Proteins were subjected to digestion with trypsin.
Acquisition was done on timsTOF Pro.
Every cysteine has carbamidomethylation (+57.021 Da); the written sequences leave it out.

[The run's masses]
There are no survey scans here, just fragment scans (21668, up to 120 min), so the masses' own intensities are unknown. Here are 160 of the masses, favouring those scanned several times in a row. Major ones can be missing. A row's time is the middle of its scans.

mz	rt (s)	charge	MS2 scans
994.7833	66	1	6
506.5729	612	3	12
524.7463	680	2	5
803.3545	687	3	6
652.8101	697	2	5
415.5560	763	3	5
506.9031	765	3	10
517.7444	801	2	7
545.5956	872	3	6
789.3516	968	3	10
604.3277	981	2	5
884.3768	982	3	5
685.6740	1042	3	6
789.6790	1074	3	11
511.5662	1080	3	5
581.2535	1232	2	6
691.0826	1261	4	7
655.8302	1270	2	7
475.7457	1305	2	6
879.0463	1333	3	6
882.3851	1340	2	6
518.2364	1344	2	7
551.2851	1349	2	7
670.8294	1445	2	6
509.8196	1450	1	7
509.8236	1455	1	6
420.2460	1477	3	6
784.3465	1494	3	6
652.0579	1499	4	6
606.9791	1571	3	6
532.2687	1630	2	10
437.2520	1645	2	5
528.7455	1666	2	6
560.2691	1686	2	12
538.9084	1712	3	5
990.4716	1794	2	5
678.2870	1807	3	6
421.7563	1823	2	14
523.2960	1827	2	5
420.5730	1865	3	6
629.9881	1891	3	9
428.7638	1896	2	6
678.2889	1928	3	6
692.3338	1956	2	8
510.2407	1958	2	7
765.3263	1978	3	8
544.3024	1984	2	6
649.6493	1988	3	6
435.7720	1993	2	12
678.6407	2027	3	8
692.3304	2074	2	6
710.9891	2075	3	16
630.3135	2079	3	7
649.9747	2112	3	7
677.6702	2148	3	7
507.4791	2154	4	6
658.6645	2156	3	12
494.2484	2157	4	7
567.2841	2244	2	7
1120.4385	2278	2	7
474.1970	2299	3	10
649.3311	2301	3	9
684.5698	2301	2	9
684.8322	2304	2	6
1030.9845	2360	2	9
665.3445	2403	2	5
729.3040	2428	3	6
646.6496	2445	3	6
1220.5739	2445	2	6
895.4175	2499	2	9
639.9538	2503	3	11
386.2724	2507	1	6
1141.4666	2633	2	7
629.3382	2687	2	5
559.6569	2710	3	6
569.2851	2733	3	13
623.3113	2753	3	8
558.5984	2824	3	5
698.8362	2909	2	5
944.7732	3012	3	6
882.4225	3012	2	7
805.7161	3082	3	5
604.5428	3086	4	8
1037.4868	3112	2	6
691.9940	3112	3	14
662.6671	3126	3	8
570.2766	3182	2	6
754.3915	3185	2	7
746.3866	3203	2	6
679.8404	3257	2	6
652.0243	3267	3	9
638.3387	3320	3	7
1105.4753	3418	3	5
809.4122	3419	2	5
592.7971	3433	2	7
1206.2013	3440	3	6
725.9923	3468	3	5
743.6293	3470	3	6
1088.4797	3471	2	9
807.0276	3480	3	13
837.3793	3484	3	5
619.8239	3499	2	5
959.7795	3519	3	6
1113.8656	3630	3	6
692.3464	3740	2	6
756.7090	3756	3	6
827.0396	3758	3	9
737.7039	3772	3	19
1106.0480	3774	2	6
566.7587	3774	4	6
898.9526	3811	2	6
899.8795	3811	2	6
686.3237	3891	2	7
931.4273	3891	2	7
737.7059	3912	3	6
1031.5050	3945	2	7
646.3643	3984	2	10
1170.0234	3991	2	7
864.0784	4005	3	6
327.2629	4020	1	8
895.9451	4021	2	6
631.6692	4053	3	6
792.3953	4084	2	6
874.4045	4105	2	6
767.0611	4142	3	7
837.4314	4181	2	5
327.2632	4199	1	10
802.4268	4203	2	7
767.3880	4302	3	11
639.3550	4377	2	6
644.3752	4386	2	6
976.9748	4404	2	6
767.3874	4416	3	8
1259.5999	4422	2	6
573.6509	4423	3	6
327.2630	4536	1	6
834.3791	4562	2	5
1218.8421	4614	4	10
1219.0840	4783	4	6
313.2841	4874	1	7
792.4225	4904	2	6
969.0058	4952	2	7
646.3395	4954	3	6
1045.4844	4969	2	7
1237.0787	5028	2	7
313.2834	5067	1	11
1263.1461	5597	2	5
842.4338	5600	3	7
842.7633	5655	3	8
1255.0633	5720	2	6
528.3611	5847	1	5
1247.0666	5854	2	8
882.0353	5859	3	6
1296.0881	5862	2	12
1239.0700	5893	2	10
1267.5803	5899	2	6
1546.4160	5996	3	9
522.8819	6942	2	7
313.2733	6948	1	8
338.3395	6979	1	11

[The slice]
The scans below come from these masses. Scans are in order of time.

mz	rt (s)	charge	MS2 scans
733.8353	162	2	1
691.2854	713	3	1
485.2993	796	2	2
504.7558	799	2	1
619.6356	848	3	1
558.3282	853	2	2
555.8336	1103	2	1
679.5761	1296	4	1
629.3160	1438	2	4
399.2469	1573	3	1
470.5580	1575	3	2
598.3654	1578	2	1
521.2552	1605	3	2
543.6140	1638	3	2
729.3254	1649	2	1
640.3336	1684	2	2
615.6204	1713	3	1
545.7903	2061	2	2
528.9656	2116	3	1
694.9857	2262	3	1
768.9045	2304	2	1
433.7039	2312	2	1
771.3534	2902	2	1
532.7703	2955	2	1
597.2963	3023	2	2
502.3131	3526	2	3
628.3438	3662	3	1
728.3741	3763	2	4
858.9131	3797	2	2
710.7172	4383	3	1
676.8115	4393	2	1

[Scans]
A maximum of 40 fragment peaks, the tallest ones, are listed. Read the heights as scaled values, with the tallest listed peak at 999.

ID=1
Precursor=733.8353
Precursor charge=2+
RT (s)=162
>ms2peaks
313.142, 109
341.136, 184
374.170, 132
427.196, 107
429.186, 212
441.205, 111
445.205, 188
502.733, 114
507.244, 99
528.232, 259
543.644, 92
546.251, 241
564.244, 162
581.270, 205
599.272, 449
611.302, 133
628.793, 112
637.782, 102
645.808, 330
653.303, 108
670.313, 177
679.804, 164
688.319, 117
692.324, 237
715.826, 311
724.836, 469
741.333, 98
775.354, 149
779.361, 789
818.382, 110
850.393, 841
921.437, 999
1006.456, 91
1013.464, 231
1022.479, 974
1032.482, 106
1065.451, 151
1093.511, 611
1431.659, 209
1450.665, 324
Ranked matches:
  SASQATAASNAASSSR (firm, 99%)
Fragment assignments: 921.437 (y10) | 1022.479 (y11) | 850.393 (y9) | 779.361 (y8) | 1093.511 (y12) | 724.836 (precursor-18^2+) | 599.272 (b7-18) | 645.808 (y14-18^2+) | 528.232 (b6-18) | 546.251 (b6) | 692.324 (y7) | 1013.464 (b12-18) | 445.205 (b5) | 670.313 (b8-18) | 775.354 (b9) | 611.302 (y13^2+) | 374.170 (b4) | 688.319 (b8) | 502.733 (y11-18^2+) | 427.196 (b5-18) | 507.244 (y5)

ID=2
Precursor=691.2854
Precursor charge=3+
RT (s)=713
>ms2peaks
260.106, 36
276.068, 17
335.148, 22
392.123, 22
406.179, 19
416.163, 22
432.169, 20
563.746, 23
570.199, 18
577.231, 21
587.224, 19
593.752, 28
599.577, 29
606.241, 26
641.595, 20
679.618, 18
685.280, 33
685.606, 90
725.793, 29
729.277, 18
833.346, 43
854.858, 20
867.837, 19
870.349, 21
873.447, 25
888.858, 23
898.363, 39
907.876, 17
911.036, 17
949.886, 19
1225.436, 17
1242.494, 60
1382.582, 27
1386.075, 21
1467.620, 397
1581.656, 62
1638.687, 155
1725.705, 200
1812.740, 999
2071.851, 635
Ranked matches:
  CVSSGNPQGCYRQQDCR (good, 90%)
Fragment assignments: 1812.740 (y15) | 2071.851 (precursor) | 1467.620 (y11) | 1725.705 (y14) | 1638.687 (y13) | 685.606 (precursor-17^3+) | 1581.656 (y12) | 1242.494 (y9) | 898.363 (y15-17^2+) | 260.106 (b2) | 685.280 (precursor-18^3+) | 725.793 (y11-17^2+) | 416.163 (b4-18) | 335.148 (y2) | 870.349 (b9-17) | 854.858 (y14-17^2+) | 432.169 (y3-18) | 587.224 (b6-18)

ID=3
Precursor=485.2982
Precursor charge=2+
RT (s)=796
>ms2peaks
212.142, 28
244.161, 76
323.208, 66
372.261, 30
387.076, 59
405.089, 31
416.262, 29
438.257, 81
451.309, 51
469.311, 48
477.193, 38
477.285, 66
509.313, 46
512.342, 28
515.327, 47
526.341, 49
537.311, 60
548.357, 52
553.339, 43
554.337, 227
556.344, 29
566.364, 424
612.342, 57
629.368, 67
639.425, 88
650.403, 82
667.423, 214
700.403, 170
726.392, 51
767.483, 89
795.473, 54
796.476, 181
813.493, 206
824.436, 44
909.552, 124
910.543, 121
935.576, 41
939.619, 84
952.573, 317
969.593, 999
Ranked matches:
  RLANVIQR (firm, 99%)
Fragment assignments: 969.593 (precursor) | 554.337 (b5) | 667.423 (b6) | 813.493 (y7) | 796.476 (y7-17) | 700.403 (y6) | 767.483 (a7) | 639.425 (a6) | 650.403 (b6-17) | 629.368 (y5) | 537.311 (b5-17) | 612.342 (y5-17) | 795.473 (b7) | 526.341 (a5) | 515.327 (y4) | 416.262 (y3)

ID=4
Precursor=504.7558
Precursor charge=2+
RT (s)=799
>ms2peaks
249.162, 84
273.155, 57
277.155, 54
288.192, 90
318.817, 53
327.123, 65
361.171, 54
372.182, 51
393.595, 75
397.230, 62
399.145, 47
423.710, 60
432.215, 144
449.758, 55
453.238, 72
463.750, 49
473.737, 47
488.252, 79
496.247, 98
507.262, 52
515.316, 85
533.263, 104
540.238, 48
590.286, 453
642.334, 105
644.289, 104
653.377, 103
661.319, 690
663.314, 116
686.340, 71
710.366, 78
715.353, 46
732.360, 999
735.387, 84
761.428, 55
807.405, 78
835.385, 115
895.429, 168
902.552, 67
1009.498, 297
Ranked matches:
  LYAAGTAGER (firm, 99%)
Fragment assignments: 732.360 (y8) | 661.319 (y7) | 590.286 (y6) | 895.429 (y9) | 432.215 (y4) | 644.289 (y7-17) | 533.263 (y5) | 496.247 (precursor-17^2+) | 249.162 (a2) | 277.155 (b2)

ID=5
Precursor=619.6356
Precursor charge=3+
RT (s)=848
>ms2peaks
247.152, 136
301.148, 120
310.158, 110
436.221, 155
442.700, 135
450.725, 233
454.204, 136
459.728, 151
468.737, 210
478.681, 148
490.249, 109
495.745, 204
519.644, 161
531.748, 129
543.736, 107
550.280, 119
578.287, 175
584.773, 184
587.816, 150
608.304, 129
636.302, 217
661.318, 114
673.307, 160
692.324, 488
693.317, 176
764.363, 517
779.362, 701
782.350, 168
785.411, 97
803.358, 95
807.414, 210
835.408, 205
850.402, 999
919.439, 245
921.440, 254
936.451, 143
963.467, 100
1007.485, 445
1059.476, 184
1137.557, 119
Relative to scan 1, the neutral mass is about 390.23 Da heavier. The peaks in common include that scan's y7, y8, y9 and y10.
Ranked matches:
  RAYSASQATAASNAASSSR (firm, 99%)
Fragment assignments: 850.402 (y9) | 779.362 (y8) | 764.363 (b7) | 692.324 (y7) | 1007.485 (b10) | 921.440 (y10) | 919.439 (b9-17) | 636.302 (b6) | 468.737 (b9^2+) | 807.414 (a8) | 835.408 (b8) | 495.745 (b10-17^2+) | 578.287 (y6) | 436.221 (y4) | 459.728 (b9-18^2+) | 936.451 (b9) | 301.148 (int(QAT))

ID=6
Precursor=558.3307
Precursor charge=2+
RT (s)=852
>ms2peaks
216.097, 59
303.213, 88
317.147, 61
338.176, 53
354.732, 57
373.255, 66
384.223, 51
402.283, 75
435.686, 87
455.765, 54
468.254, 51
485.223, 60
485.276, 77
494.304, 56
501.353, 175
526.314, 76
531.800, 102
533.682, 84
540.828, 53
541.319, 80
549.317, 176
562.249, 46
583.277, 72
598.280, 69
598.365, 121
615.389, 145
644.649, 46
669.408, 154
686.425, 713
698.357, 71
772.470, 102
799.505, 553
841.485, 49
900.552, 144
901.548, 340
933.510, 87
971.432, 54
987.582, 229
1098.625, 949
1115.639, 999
Ranked matches:
  QSTIANVVRK (firm, 99%)
Fragment assignments: 686.425 (y6) | 799.505 (y7) | 987.582 (y9) | 549.317 (precursor-18^2+) | 501.353 (y4) | 669.408 (y6-17) | 615.389 (y5) | 900.552 (y8) | 598.365 (y5-17) | 303.213 (y2) | 485.276 (b9^2+) | 402.283 (y3) | 598.280 (b6-17) | 317.147 (b3) | 216.097 (b2) | 494.304 (y9^2+) | 384.223 (int(ANVV))

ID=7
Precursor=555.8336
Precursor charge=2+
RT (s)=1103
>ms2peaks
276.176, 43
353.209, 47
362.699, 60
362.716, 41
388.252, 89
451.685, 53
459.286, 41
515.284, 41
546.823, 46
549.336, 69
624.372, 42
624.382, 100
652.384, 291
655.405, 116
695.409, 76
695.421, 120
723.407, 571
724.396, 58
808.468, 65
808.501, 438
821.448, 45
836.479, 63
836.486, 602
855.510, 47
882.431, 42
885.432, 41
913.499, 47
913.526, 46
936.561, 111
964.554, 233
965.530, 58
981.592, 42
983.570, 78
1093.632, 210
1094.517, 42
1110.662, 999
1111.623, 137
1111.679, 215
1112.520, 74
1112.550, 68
Ranked matches:
  AREVPVAIQK (firm, 98%)
Fragment assignments: 836.486 (b8) | 723.407 (b7) | 808.501 (a8) | 652.384 (b6) | 964.554 (b9) | 655.405 (y6) | 388.252 (y3) | 695.409 (a7) | 353.209 (b7-18^2+) | 546.823 (precursor-18^2+) | 624.372 (a6) | 459.286 (y4)

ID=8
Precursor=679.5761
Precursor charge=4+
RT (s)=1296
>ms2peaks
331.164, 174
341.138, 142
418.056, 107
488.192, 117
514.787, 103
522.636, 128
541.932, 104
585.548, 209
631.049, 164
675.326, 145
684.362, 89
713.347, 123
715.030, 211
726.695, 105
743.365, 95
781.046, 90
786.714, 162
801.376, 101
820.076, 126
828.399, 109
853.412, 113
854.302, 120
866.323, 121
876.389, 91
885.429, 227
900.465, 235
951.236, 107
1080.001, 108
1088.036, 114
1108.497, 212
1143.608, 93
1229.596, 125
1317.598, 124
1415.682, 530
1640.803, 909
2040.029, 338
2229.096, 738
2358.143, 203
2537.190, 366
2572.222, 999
Ranked matches:
  AADTESTAAKEPQSADNKPEVTEPTK (good, 90%)
Fragment assignments: 1640.803 (y15) | 1415.682 (y13) | 2040.029 (y19) | 900.465 (y8) | 885.429 (y16^2+) | 675.326 (precursor-17^4+) | 820.076 (y23^3+) | 1229.596 (y23^2+) | 488.192 (b5) | 514.787 (y9^2+) | 743.365 (y21^3+)

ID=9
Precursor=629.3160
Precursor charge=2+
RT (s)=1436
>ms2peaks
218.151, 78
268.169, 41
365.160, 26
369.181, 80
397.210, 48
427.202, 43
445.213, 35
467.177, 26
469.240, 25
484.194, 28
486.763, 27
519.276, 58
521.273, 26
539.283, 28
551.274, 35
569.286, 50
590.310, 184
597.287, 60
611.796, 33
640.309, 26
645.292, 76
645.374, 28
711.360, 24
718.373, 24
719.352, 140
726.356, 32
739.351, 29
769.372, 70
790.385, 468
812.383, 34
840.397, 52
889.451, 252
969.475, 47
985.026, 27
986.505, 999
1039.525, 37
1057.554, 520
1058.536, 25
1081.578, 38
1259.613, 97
Ranked matches: not identified

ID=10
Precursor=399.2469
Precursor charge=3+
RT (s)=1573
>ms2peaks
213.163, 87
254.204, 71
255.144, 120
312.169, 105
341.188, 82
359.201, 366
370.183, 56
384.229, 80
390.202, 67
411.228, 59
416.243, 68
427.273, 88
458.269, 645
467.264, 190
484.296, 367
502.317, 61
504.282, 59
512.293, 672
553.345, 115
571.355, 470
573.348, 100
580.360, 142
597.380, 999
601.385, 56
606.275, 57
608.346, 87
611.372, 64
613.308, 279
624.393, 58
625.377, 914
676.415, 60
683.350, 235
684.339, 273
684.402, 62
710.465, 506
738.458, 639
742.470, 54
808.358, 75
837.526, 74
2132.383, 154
Ranked matches:
  IRQGGLLVSPR (good, 90%)
Fragment assignments: 597.380 (a6) | 625.377 (b6) | 512.293 (b5) | 458.269 (y4) | 738.458 (b7) | 710.465 (a7) | 571.355 (y5) | 484.296 (a5) | 359.201 (y3) | 255.144 (y2-17) | 553.345 (y5-18) | 608.346 (b6-17) | 341.188 (y3-18) | 837.526 (b8)

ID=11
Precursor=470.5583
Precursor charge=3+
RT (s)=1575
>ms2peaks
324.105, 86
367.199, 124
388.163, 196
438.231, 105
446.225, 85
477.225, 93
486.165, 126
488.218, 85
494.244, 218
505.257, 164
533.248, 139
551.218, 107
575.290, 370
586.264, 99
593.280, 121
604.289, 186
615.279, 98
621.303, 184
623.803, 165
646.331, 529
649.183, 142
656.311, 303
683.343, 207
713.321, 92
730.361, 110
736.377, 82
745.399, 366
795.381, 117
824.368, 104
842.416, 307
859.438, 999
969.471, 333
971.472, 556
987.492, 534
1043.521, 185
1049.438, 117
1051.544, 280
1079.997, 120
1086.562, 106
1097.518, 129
Ranked matches:
  YCVQNVAHAYGK (fair, 75%)
Fragment assignments: 859.438 (y8) | 987.492 (y9) | 646.331 (y6) | 575.290 (y5) | 745.399 (y7) | 842.416 (y8-17) | 388.163 (int(CVQ)) | 623.803 (y11^2+) | 367.199 (y3) | 551.218 (b4) | 1086.562 (y10) | 438.231 (y4) | 615.279 (y11-17^2+) | 324.105 (b2)

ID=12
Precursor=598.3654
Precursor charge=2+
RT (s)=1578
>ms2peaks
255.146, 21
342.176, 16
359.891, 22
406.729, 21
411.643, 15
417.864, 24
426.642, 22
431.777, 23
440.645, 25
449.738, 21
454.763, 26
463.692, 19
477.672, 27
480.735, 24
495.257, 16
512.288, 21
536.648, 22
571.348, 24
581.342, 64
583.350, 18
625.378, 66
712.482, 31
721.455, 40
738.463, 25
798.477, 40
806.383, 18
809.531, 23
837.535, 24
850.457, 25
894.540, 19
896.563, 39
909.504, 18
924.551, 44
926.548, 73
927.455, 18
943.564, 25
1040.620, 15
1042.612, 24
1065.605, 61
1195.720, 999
The same neutral mass as scan 10, at another charge and at about the same time. Shared peaks include that scan's b5, b6, b7, b8 and y5.
Ranked matches:
  IRQGGLLVSPR (firm, 99%)
Fragment assignments: 1195.720 (precursor) | 926.548 (y9) | 625.378 (b6) | 1065.605 (y10-17) | 924.551 (b9) | 798.477 (y8) | 896.563 (a9) | 454.763 (y9-18^2+) | 738.463 (b7) | 837.535 (b8) | 571.348 (y5) | 809.531 (a8) | 255.146 (y2-17) | 512.288 (b5) | 909.504 (y9-17) | 342.176 (y3-17)

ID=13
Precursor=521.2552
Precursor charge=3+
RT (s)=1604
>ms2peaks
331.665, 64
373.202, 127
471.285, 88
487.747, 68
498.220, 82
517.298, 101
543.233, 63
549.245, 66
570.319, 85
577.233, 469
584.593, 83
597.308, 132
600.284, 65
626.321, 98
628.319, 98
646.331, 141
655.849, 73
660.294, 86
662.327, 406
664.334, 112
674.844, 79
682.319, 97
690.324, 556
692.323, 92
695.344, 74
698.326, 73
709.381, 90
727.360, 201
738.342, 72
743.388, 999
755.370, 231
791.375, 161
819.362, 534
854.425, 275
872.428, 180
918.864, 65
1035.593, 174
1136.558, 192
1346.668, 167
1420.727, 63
Ranked matches:
  M[Oxidation]SREGIEPEVDGVK (good, 90%)
Fragment assignments: 743.388 (y7) | 690.324 (b6) | 819.362 (b7) | 577.233 (b5) | 662.327 (a6) | 854.425 (y8-18) | 872.428 (y8) | 646.331 (y6) | 664.334 (y12^2+) | 517.298 (y5) | 628.319 (y6-18) | 626.321 (b6-64)

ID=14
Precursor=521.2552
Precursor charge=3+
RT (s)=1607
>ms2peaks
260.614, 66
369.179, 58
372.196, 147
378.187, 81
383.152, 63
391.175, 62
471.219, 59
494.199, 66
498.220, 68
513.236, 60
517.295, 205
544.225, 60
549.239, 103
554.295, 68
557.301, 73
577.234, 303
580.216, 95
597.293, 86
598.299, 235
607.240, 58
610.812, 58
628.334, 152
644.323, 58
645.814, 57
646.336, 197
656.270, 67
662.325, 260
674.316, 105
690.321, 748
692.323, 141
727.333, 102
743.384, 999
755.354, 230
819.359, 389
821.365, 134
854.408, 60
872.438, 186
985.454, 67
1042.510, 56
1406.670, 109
The same precursor as scan 13 and at about the same time. The peaks in common include scan 13's b5, b6, b7, y5, y6, y7 and y8.
Ranked matches:
  M[Oxidation]SREGIEPEVDGVK (firm, 99%)
Fragment assignments: 743.384 (y7) | 690.321 (b6) | 819.359 (b7) | 577.234 (b5) | 662.325 (a6) | 517.295 (y5) | 646.336 (y6) | 872.438 (y8) | 628.334 (y6-18) | 372.196 (y7^2+) | 549.239 (a5) | 498.220 (int(PEVDG)) | 260.614 (b4^2+) | 391.175 (b3) | 513.236 (b5-64) | 854.408 (y8-18)

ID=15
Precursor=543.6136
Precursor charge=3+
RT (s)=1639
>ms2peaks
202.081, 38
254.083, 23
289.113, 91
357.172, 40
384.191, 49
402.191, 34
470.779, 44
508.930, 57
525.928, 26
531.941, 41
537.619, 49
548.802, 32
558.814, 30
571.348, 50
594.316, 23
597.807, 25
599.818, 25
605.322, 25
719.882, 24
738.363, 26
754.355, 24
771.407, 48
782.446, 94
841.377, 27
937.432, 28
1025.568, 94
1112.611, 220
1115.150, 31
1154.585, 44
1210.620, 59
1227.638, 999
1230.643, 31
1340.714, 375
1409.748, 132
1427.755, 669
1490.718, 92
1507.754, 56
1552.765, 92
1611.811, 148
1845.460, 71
Ranked matches:
  SNSIDSSRPNPSLVR (firm, 99%)
Fragment assignments: 1227.638 (y11) | 1427.755 (y13) | 1340.714 (y12) | 1112.611 (y10) | 1409.748 (y13-18) | 1025.568 (y9) | 782.446 (y7) | 289.113 (b3) | 1210.620 (y11-17) | 571.348 (y5) | 537.619 (precursor-18^3+) | 384.191 (b4-18) | 771.407 (y14^2+) | 202.081 (b2) | 402.191 (b4) | 605.322 (y11-18^2+)

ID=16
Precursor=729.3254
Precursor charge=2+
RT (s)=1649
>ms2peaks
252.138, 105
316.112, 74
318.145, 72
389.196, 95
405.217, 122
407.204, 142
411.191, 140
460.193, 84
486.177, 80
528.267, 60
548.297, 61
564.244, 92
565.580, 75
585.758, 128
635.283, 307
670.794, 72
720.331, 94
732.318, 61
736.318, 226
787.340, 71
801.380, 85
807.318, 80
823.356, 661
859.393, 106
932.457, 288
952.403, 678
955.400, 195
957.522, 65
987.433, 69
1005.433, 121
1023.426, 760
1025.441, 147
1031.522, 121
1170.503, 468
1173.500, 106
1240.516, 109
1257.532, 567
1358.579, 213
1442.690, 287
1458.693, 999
Ranked matches:
  VTSFAESTACDAAK (firm, 99%)
Fragment assignments: 1023.426 (y10) | 952.403 (y9) | 823.356 (y8) | 1257.532 (y12) | 1170.503 (y11) | 635.283 (y6) | 736.318 (y7) | 1358.579 (y13) | 585.758 (y11^2+) | 1005.433 (y10-18) | 1240.516 (b12) | 720.331 (precursor-18^2+) | 564.244 (y5) | 670.794 (y13-18^2+)

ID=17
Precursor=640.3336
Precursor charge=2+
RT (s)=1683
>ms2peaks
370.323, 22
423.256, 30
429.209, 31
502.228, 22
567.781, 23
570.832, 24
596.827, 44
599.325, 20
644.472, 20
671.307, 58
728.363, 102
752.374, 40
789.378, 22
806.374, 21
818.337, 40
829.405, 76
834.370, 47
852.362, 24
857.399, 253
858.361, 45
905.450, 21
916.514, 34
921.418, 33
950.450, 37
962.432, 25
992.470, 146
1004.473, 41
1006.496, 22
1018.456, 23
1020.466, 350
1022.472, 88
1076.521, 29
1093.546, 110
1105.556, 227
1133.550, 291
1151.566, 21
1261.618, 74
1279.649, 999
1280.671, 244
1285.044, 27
Ranked matches:
  SVANRAEEYLK (firm, 99%)
Fragment assignments: 1279.649 (precursor) | 1020.466 (b9) | 1133.550 (b10) | 857.399 (b8) | 1105.556 (a10) | 992.470 (a9) | 1093.546 (y9) | 728.363 (b7) | 829.405 (a8) | 596.827 (y10^2+) | 752.374 (y6) | 429.209 (b8^2+) | 423.256 (y3) | 1076.521 (y9-17) | 502.228 (b9-17^2+) | 599.325 (b6)

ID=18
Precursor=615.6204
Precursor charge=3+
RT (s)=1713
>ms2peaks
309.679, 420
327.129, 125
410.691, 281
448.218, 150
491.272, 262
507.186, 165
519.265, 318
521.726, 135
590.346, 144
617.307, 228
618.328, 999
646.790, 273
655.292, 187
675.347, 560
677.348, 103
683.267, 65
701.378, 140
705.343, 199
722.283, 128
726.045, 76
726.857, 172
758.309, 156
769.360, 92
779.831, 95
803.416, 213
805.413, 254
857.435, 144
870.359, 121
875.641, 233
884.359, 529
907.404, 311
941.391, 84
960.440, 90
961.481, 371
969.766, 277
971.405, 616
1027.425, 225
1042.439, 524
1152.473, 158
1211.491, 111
Ranked matches:
  RGAYAVGQASDM[Oxidation]SSFGPK (good, 90%)
Fragment assignments: 618.328 (b6) | 971.405 (y9) | 675.347 (b7) | 884.359 (y8) | 1042.439 (y10) | 961.481 (b10) | 519.265 (b5) | 907.404 (y9-64) | 646.790 (b13-18^2+) | 491.272 (a5) | 803.416 (b8) | 655.292 (y13-17^2+) | 1152.473 (y11-18) | 857.435 (b9-17) | 521.726 (y10^2+) | 769.360 (y7)

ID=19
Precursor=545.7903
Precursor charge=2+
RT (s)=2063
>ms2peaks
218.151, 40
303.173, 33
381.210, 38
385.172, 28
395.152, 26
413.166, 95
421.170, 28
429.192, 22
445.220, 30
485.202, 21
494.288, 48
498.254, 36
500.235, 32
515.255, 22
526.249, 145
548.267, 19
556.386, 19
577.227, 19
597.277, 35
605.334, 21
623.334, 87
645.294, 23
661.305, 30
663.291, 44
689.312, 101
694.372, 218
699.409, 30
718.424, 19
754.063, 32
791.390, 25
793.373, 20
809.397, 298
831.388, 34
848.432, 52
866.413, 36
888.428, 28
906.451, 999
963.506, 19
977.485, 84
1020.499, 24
Ranked matches:
  LAPDAEIYAK (firm, 99%)
Fragment assignments: 906.451 (y8) | 809.397 (y7) | 694.372 (y6) | 526.249 (int(PDAEI)) | 689.312 (int(PDAEIY)) | 413.166 (int(PDAE)) | 623.334 (y5) | 977.485 (y9) | 494.288 (y4) | 218.151 (y2) | 381.210 (y3) | 597.277 (b6) | 445.220 (y8-17^2+) | 791.390 (y7-18) | 429.192 (int(DAEI))

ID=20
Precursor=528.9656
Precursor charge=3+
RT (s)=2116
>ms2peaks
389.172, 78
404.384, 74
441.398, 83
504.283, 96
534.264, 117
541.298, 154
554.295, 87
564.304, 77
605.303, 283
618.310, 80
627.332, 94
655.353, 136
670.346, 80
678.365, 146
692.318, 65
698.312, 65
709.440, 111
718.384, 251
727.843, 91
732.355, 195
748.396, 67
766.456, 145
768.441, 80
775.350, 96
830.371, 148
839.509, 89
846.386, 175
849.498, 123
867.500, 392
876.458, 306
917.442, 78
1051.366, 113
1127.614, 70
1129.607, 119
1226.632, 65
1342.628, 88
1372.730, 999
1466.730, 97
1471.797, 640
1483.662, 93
Ranked matches:
  LVSRPGVGTIACGVAK (firm, 99%)
Fragment assignments: 1372.730 (y14) | 1471.797 (y15) | 867.500 (b9) | 876.458 (y9) | 605.303 (y6) | 718.384 (y7) | 678.365 (y14-17^2+) | 766.456 (b8) | 849.498 (b9-18) | 1129.607 (y12) | 534.264 (y5) | 709.440 (b7) | 839.509 (a9)

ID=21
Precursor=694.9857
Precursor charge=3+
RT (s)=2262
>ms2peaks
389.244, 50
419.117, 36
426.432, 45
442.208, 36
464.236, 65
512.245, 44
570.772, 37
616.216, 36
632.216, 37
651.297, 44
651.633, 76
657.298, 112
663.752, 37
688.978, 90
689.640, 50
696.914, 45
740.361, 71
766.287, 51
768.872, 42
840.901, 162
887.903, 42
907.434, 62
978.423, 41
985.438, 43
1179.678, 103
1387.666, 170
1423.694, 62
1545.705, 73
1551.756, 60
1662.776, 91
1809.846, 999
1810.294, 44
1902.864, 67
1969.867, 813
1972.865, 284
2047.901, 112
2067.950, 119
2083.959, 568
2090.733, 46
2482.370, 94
Ranked matches:
  ICEEEQDYQTREILEK (good, 90%)
Fragment assignments: 1809.846 (y14) | 1969.867 (y15) | 840.901 (y13^2+) | 657.298 (y15^3+) | 1662.776 (y13-18) | 1551.756 (y12) | 985.438 (y15^2+)

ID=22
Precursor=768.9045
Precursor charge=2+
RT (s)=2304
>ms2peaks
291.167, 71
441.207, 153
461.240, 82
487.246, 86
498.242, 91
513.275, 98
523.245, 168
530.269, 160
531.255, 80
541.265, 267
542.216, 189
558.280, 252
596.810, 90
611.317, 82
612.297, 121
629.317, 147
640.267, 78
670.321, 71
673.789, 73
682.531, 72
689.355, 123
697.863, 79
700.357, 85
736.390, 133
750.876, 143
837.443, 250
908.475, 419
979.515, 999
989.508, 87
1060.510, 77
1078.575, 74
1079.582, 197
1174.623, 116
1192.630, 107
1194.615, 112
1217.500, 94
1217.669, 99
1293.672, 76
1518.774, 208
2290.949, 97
Ranked matches:
  AATTNVAATQFAVSGK (firm, 99%)
Fragment assignments: 979.515 (y10) | 908.475 (y9) | 541.265 (b6-17) | 558.280 (b6) | 837.443 (y8) | 441.207 (b5-18) | 629.317 (b7) | 736.390 (y7) | 689.355 (y14-17^2+) | 612.297 (b7-17) | 1174.623 (y12-18) | 1192.630 (y12) | 596.810 (y12^2+) | 700.357 (b8) | 611.317 (b7-18) | 697.863 (y14^2+) | 1293.672 (y13) | 1078.575 (y11) | 291.167 (y3)

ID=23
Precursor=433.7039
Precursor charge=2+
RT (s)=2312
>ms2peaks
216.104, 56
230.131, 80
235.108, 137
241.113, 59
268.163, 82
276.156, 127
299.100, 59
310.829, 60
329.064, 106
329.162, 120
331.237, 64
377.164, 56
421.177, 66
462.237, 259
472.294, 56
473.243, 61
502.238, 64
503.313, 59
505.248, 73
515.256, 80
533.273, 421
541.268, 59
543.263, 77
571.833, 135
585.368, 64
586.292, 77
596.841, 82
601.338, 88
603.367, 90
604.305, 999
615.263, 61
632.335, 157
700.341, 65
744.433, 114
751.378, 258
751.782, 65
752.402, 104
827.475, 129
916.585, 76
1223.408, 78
Ranked matches:
  DFAAWEK (firm, 98%)
Fragment assignments: 604.305 (y5) | 533.273 (y4) | 462.237 (y3) | 751.378 (y6) | 235.108 (a2) | 276.156 (y2) | 329.162 (int(AAW))

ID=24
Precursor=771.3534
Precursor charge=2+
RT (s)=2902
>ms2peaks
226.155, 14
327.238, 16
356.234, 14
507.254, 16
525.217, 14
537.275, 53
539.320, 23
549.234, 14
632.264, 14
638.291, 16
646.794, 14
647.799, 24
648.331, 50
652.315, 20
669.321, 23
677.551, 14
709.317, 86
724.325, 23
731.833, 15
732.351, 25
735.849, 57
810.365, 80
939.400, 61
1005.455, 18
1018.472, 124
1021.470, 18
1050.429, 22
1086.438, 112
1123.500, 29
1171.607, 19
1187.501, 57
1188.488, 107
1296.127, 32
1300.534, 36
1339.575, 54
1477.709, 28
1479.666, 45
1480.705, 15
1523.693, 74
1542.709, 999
Ranked matches:
  ALGLTM[Oxidation]ETGDFGGTR (good, 90%)
Fragment assignments: 1086.438 (y10) | 709.317 (y7) | 810.365 (y8) | 939.400 (y9) | 735.849 (y14^2+) | 1187.501 (y11) | 1339.575 (y13-18) | 537.275 (y5) | 732.351 (b7) | 652.315 (y6) | 1005.455 (b10)

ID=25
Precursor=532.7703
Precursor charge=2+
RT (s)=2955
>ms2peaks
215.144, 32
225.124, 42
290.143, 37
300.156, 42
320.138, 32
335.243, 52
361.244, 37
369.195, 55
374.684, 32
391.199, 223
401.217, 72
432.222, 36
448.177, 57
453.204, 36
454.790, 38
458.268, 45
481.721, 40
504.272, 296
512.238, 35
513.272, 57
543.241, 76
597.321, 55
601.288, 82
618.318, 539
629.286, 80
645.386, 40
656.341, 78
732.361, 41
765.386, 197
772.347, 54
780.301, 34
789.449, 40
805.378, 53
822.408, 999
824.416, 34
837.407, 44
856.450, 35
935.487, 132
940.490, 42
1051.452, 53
Ranked matches:
  ELGFNITDR (firm, 99%)
Fragment assignments: 822.408 (y7) | 618.318 (y5) | 504.272 (y4) | 391.199 (y3) | 765.386 (y6) | 935.487 (y8) | 601.288 (y5-17) | 656.341 (b6-18) | 805.378 (y7-17) | 300.156 (b3) | 225.124 (b2-18) | 290.143 (y2) | 432.222 (int(LGFN)) | 374.684 (y6-17^2+)

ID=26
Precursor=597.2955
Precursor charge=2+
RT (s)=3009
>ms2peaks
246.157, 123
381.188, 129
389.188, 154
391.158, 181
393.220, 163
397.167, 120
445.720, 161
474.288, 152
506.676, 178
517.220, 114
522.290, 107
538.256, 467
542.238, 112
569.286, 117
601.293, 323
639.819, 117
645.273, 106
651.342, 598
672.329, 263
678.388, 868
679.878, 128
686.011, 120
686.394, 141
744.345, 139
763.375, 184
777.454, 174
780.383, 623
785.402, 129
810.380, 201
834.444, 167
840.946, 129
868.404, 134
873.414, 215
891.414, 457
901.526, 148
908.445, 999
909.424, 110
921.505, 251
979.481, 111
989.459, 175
Ranked matches:
  DGLQELYEAR (firm, 99%)
Fragment assignments: 908.445 (y7) | 780.383 (y6) | 651.342 (y5) | 538.256 (y4) | 891.414 (y7-17) | 763.375 (y6-17) | 445.720 (y7-18^2+) | 246.157 (y2) | 397.167 (b4-17)

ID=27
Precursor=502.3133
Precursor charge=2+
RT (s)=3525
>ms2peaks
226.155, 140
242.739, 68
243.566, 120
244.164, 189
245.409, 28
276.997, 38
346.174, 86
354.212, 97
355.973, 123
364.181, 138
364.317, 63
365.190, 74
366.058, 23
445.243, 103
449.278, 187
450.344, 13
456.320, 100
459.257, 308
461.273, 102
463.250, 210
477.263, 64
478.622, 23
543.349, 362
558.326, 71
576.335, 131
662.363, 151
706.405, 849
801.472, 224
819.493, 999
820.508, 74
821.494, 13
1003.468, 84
Ranked matches:
  ALLYSIVPK (firm, 99%)
Fragment assignments: 819.493 (y7) | 706.405 (y6) | 543.349 (y5) | 801.472 (y7-18) | 463.250 (int(YSIV)) | 244.164 (y2) | 226.155 (y2-18) | 461.273 (b4) | 456.320 (y4)

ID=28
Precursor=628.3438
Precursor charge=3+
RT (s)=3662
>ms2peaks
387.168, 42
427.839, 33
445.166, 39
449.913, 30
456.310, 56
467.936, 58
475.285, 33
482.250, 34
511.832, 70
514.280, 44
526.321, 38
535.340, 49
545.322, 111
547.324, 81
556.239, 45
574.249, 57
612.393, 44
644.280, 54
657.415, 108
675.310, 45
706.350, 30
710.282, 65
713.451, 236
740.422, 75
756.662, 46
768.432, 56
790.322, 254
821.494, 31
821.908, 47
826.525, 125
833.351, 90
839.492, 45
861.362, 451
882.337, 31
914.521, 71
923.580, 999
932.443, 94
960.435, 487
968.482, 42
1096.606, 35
Ranked matches: unidentified

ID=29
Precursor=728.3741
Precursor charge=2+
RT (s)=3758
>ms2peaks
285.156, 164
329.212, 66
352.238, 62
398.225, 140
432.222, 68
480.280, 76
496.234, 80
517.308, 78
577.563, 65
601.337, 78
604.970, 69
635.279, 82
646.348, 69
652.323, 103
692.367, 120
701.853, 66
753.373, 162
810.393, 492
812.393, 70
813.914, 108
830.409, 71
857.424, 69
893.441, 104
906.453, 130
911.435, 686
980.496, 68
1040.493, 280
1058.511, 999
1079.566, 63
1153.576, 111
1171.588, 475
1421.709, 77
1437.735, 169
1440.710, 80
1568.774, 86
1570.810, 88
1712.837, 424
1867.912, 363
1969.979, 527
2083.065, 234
Ranked matches:
  GNLIFTGTGDGYLK (firm, 99%)
Fragment assignments: 1058.511 (y10) | 911.435 (y9) | 810.393 (y8) | 1171.588 (y11) | 1040.493 (y10-18) | 285.156 (b3) | 753.373 (y7) | 1153.576 (y11-18) | 893.441 (y9-18) | 652.323 (y6) | 480.280 (y4) | 646.348 (b6)
Probably mixed in: VITGVSGGEFGVVGKVEAYDAK, 3+, precursor 728.04. Ions: 496.234 (y4) | 980.496 (y9) | 1079.566 (y10) | 1568.774 (y15) | 1712.837 (y17) | 1969.979 (y20) | 2083.065 (y21)

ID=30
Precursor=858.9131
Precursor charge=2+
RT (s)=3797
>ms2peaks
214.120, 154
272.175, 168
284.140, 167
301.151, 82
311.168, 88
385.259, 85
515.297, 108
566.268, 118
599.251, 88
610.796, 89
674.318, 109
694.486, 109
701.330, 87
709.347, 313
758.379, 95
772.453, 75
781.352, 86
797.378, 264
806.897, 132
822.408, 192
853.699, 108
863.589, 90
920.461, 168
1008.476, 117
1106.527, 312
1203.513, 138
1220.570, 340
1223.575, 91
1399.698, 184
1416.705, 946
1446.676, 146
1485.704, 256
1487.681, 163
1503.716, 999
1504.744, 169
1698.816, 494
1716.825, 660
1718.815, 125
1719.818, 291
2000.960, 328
Ranked matches:
  NVSPVNGEVFCEIPR (firm, 99%)
Fragment assignments: 1503.716 (y13) | 1416.705 (y12) | 1220.570 (y10) | 1106.527 (y9) | 797.378 (b8) | 1485.704 (y13-18) | 920.461 (y7) | 272.175 (y2) | 214.120 (b2) | 674.318 (y5) | 610.796 (y10^2+) | 385.259 (y3) | 301.151 (b3)

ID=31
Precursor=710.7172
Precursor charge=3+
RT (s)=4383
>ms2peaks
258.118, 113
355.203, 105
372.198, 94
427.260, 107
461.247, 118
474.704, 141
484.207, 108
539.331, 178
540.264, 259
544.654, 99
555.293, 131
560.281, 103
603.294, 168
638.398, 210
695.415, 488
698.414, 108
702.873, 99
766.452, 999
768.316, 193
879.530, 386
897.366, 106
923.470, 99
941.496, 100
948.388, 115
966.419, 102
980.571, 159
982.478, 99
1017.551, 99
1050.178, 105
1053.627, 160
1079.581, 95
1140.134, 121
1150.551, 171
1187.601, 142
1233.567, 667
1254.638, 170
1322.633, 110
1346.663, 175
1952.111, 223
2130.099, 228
Ranked matches:
  YM[Oxidation]VDKDPTLATIAGVIAHAK (firm, 99%)
Fragment assignments: 766.452 (y8) | 1233.567 (b11-18) | 695.415 (y7) | 879.530 (y9) | 540.264 (b9^2+) | 2130.099 (precursor) | 638.398 (y6) | 768.316 (b6) | 539.331 (y5) | 1346.663 (b12-18) | 1150.551 (b10) | 980.571 (y10) | 474.704 (b8-18^2+) | 355.203 (y3) | 966.419 (b8)

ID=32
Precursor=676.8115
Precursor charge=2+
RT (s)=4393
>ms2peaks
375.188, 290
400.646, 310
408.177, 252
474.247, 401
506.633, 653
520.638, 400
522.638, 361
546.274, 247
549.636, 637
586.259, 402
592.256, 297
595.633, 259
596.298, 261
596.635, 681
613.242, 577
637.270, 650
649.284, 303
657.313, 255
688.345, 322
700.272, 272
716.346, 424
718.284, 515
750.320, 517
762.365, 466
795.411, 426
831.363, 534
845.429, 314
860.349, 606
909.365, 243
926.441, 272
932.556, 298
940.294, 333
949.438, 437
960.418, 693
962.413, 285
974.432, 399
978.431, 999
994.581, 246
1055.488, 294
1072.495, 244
Ranked matches:
  LSEGSEIDFLGGE (good, 90%)
Fragment assignments: 978.431 (b9) | 960.418 (b9-18) | 831.363 (b8) | 716.346 (b7) | 375.188 (y4)

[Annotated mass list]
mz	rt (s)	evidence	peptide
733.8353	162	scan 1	SASQATAASNAASSSR
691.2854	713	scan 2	CVSSGNPQGCYRQQDCR
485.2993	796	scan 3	RLANVIQR
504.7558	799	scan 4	LYAAGTAGER
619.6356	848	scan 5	RAYSASQATAASNAASSSR
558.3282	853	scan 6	QSTIANVVRK
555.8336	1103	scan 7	AREVPVAIQK
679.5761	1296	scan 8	AADTESTAAKEPQSADNKPEVTEPTK
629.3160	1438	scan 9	unknown
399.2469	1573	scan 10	IRQGGLLVSPR
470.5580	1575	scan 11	YCVQNVAHAYGK (uncertain)
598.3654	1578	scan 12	IRQGGLLVSPR
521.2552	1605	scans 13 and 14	M[Oxidation]SREGIEPEVDGVK
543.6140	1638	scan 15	SNSIDSSRPNPSLVR
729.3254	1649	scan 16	VTSFAESTACDAAK
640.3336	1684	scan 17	SVANRAEEYLK
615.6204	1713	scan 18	RGAYAVGQASDM[Oxidation]SSFGPK
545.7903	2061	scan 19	LAPDAEIYAK
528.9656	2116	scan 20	LVSRPGVGTIACGVAK
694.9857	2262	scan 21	ICEEEQDYQTREILEK
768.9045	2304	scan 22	AATTNVAATQFAVSGK
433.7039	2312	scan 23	DFAAWEK
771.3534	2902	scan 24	ALGLTM[Oxidation]ETGDFGGTR
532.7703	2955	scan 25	ELGFNITDR
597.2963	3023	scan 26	DGLQELYEAR
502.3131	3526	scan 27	ALLYSIVPK
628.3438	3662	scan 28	unknown
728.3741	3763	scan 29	GNLIFTGTGDGYLK
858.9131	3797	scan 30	NVSPVNGEVFCEIPR
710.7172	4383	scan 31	YM[Oxidation]VDKDPTLATIAGVIAHAK
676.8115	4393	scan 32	LSEGSEIDFLGGE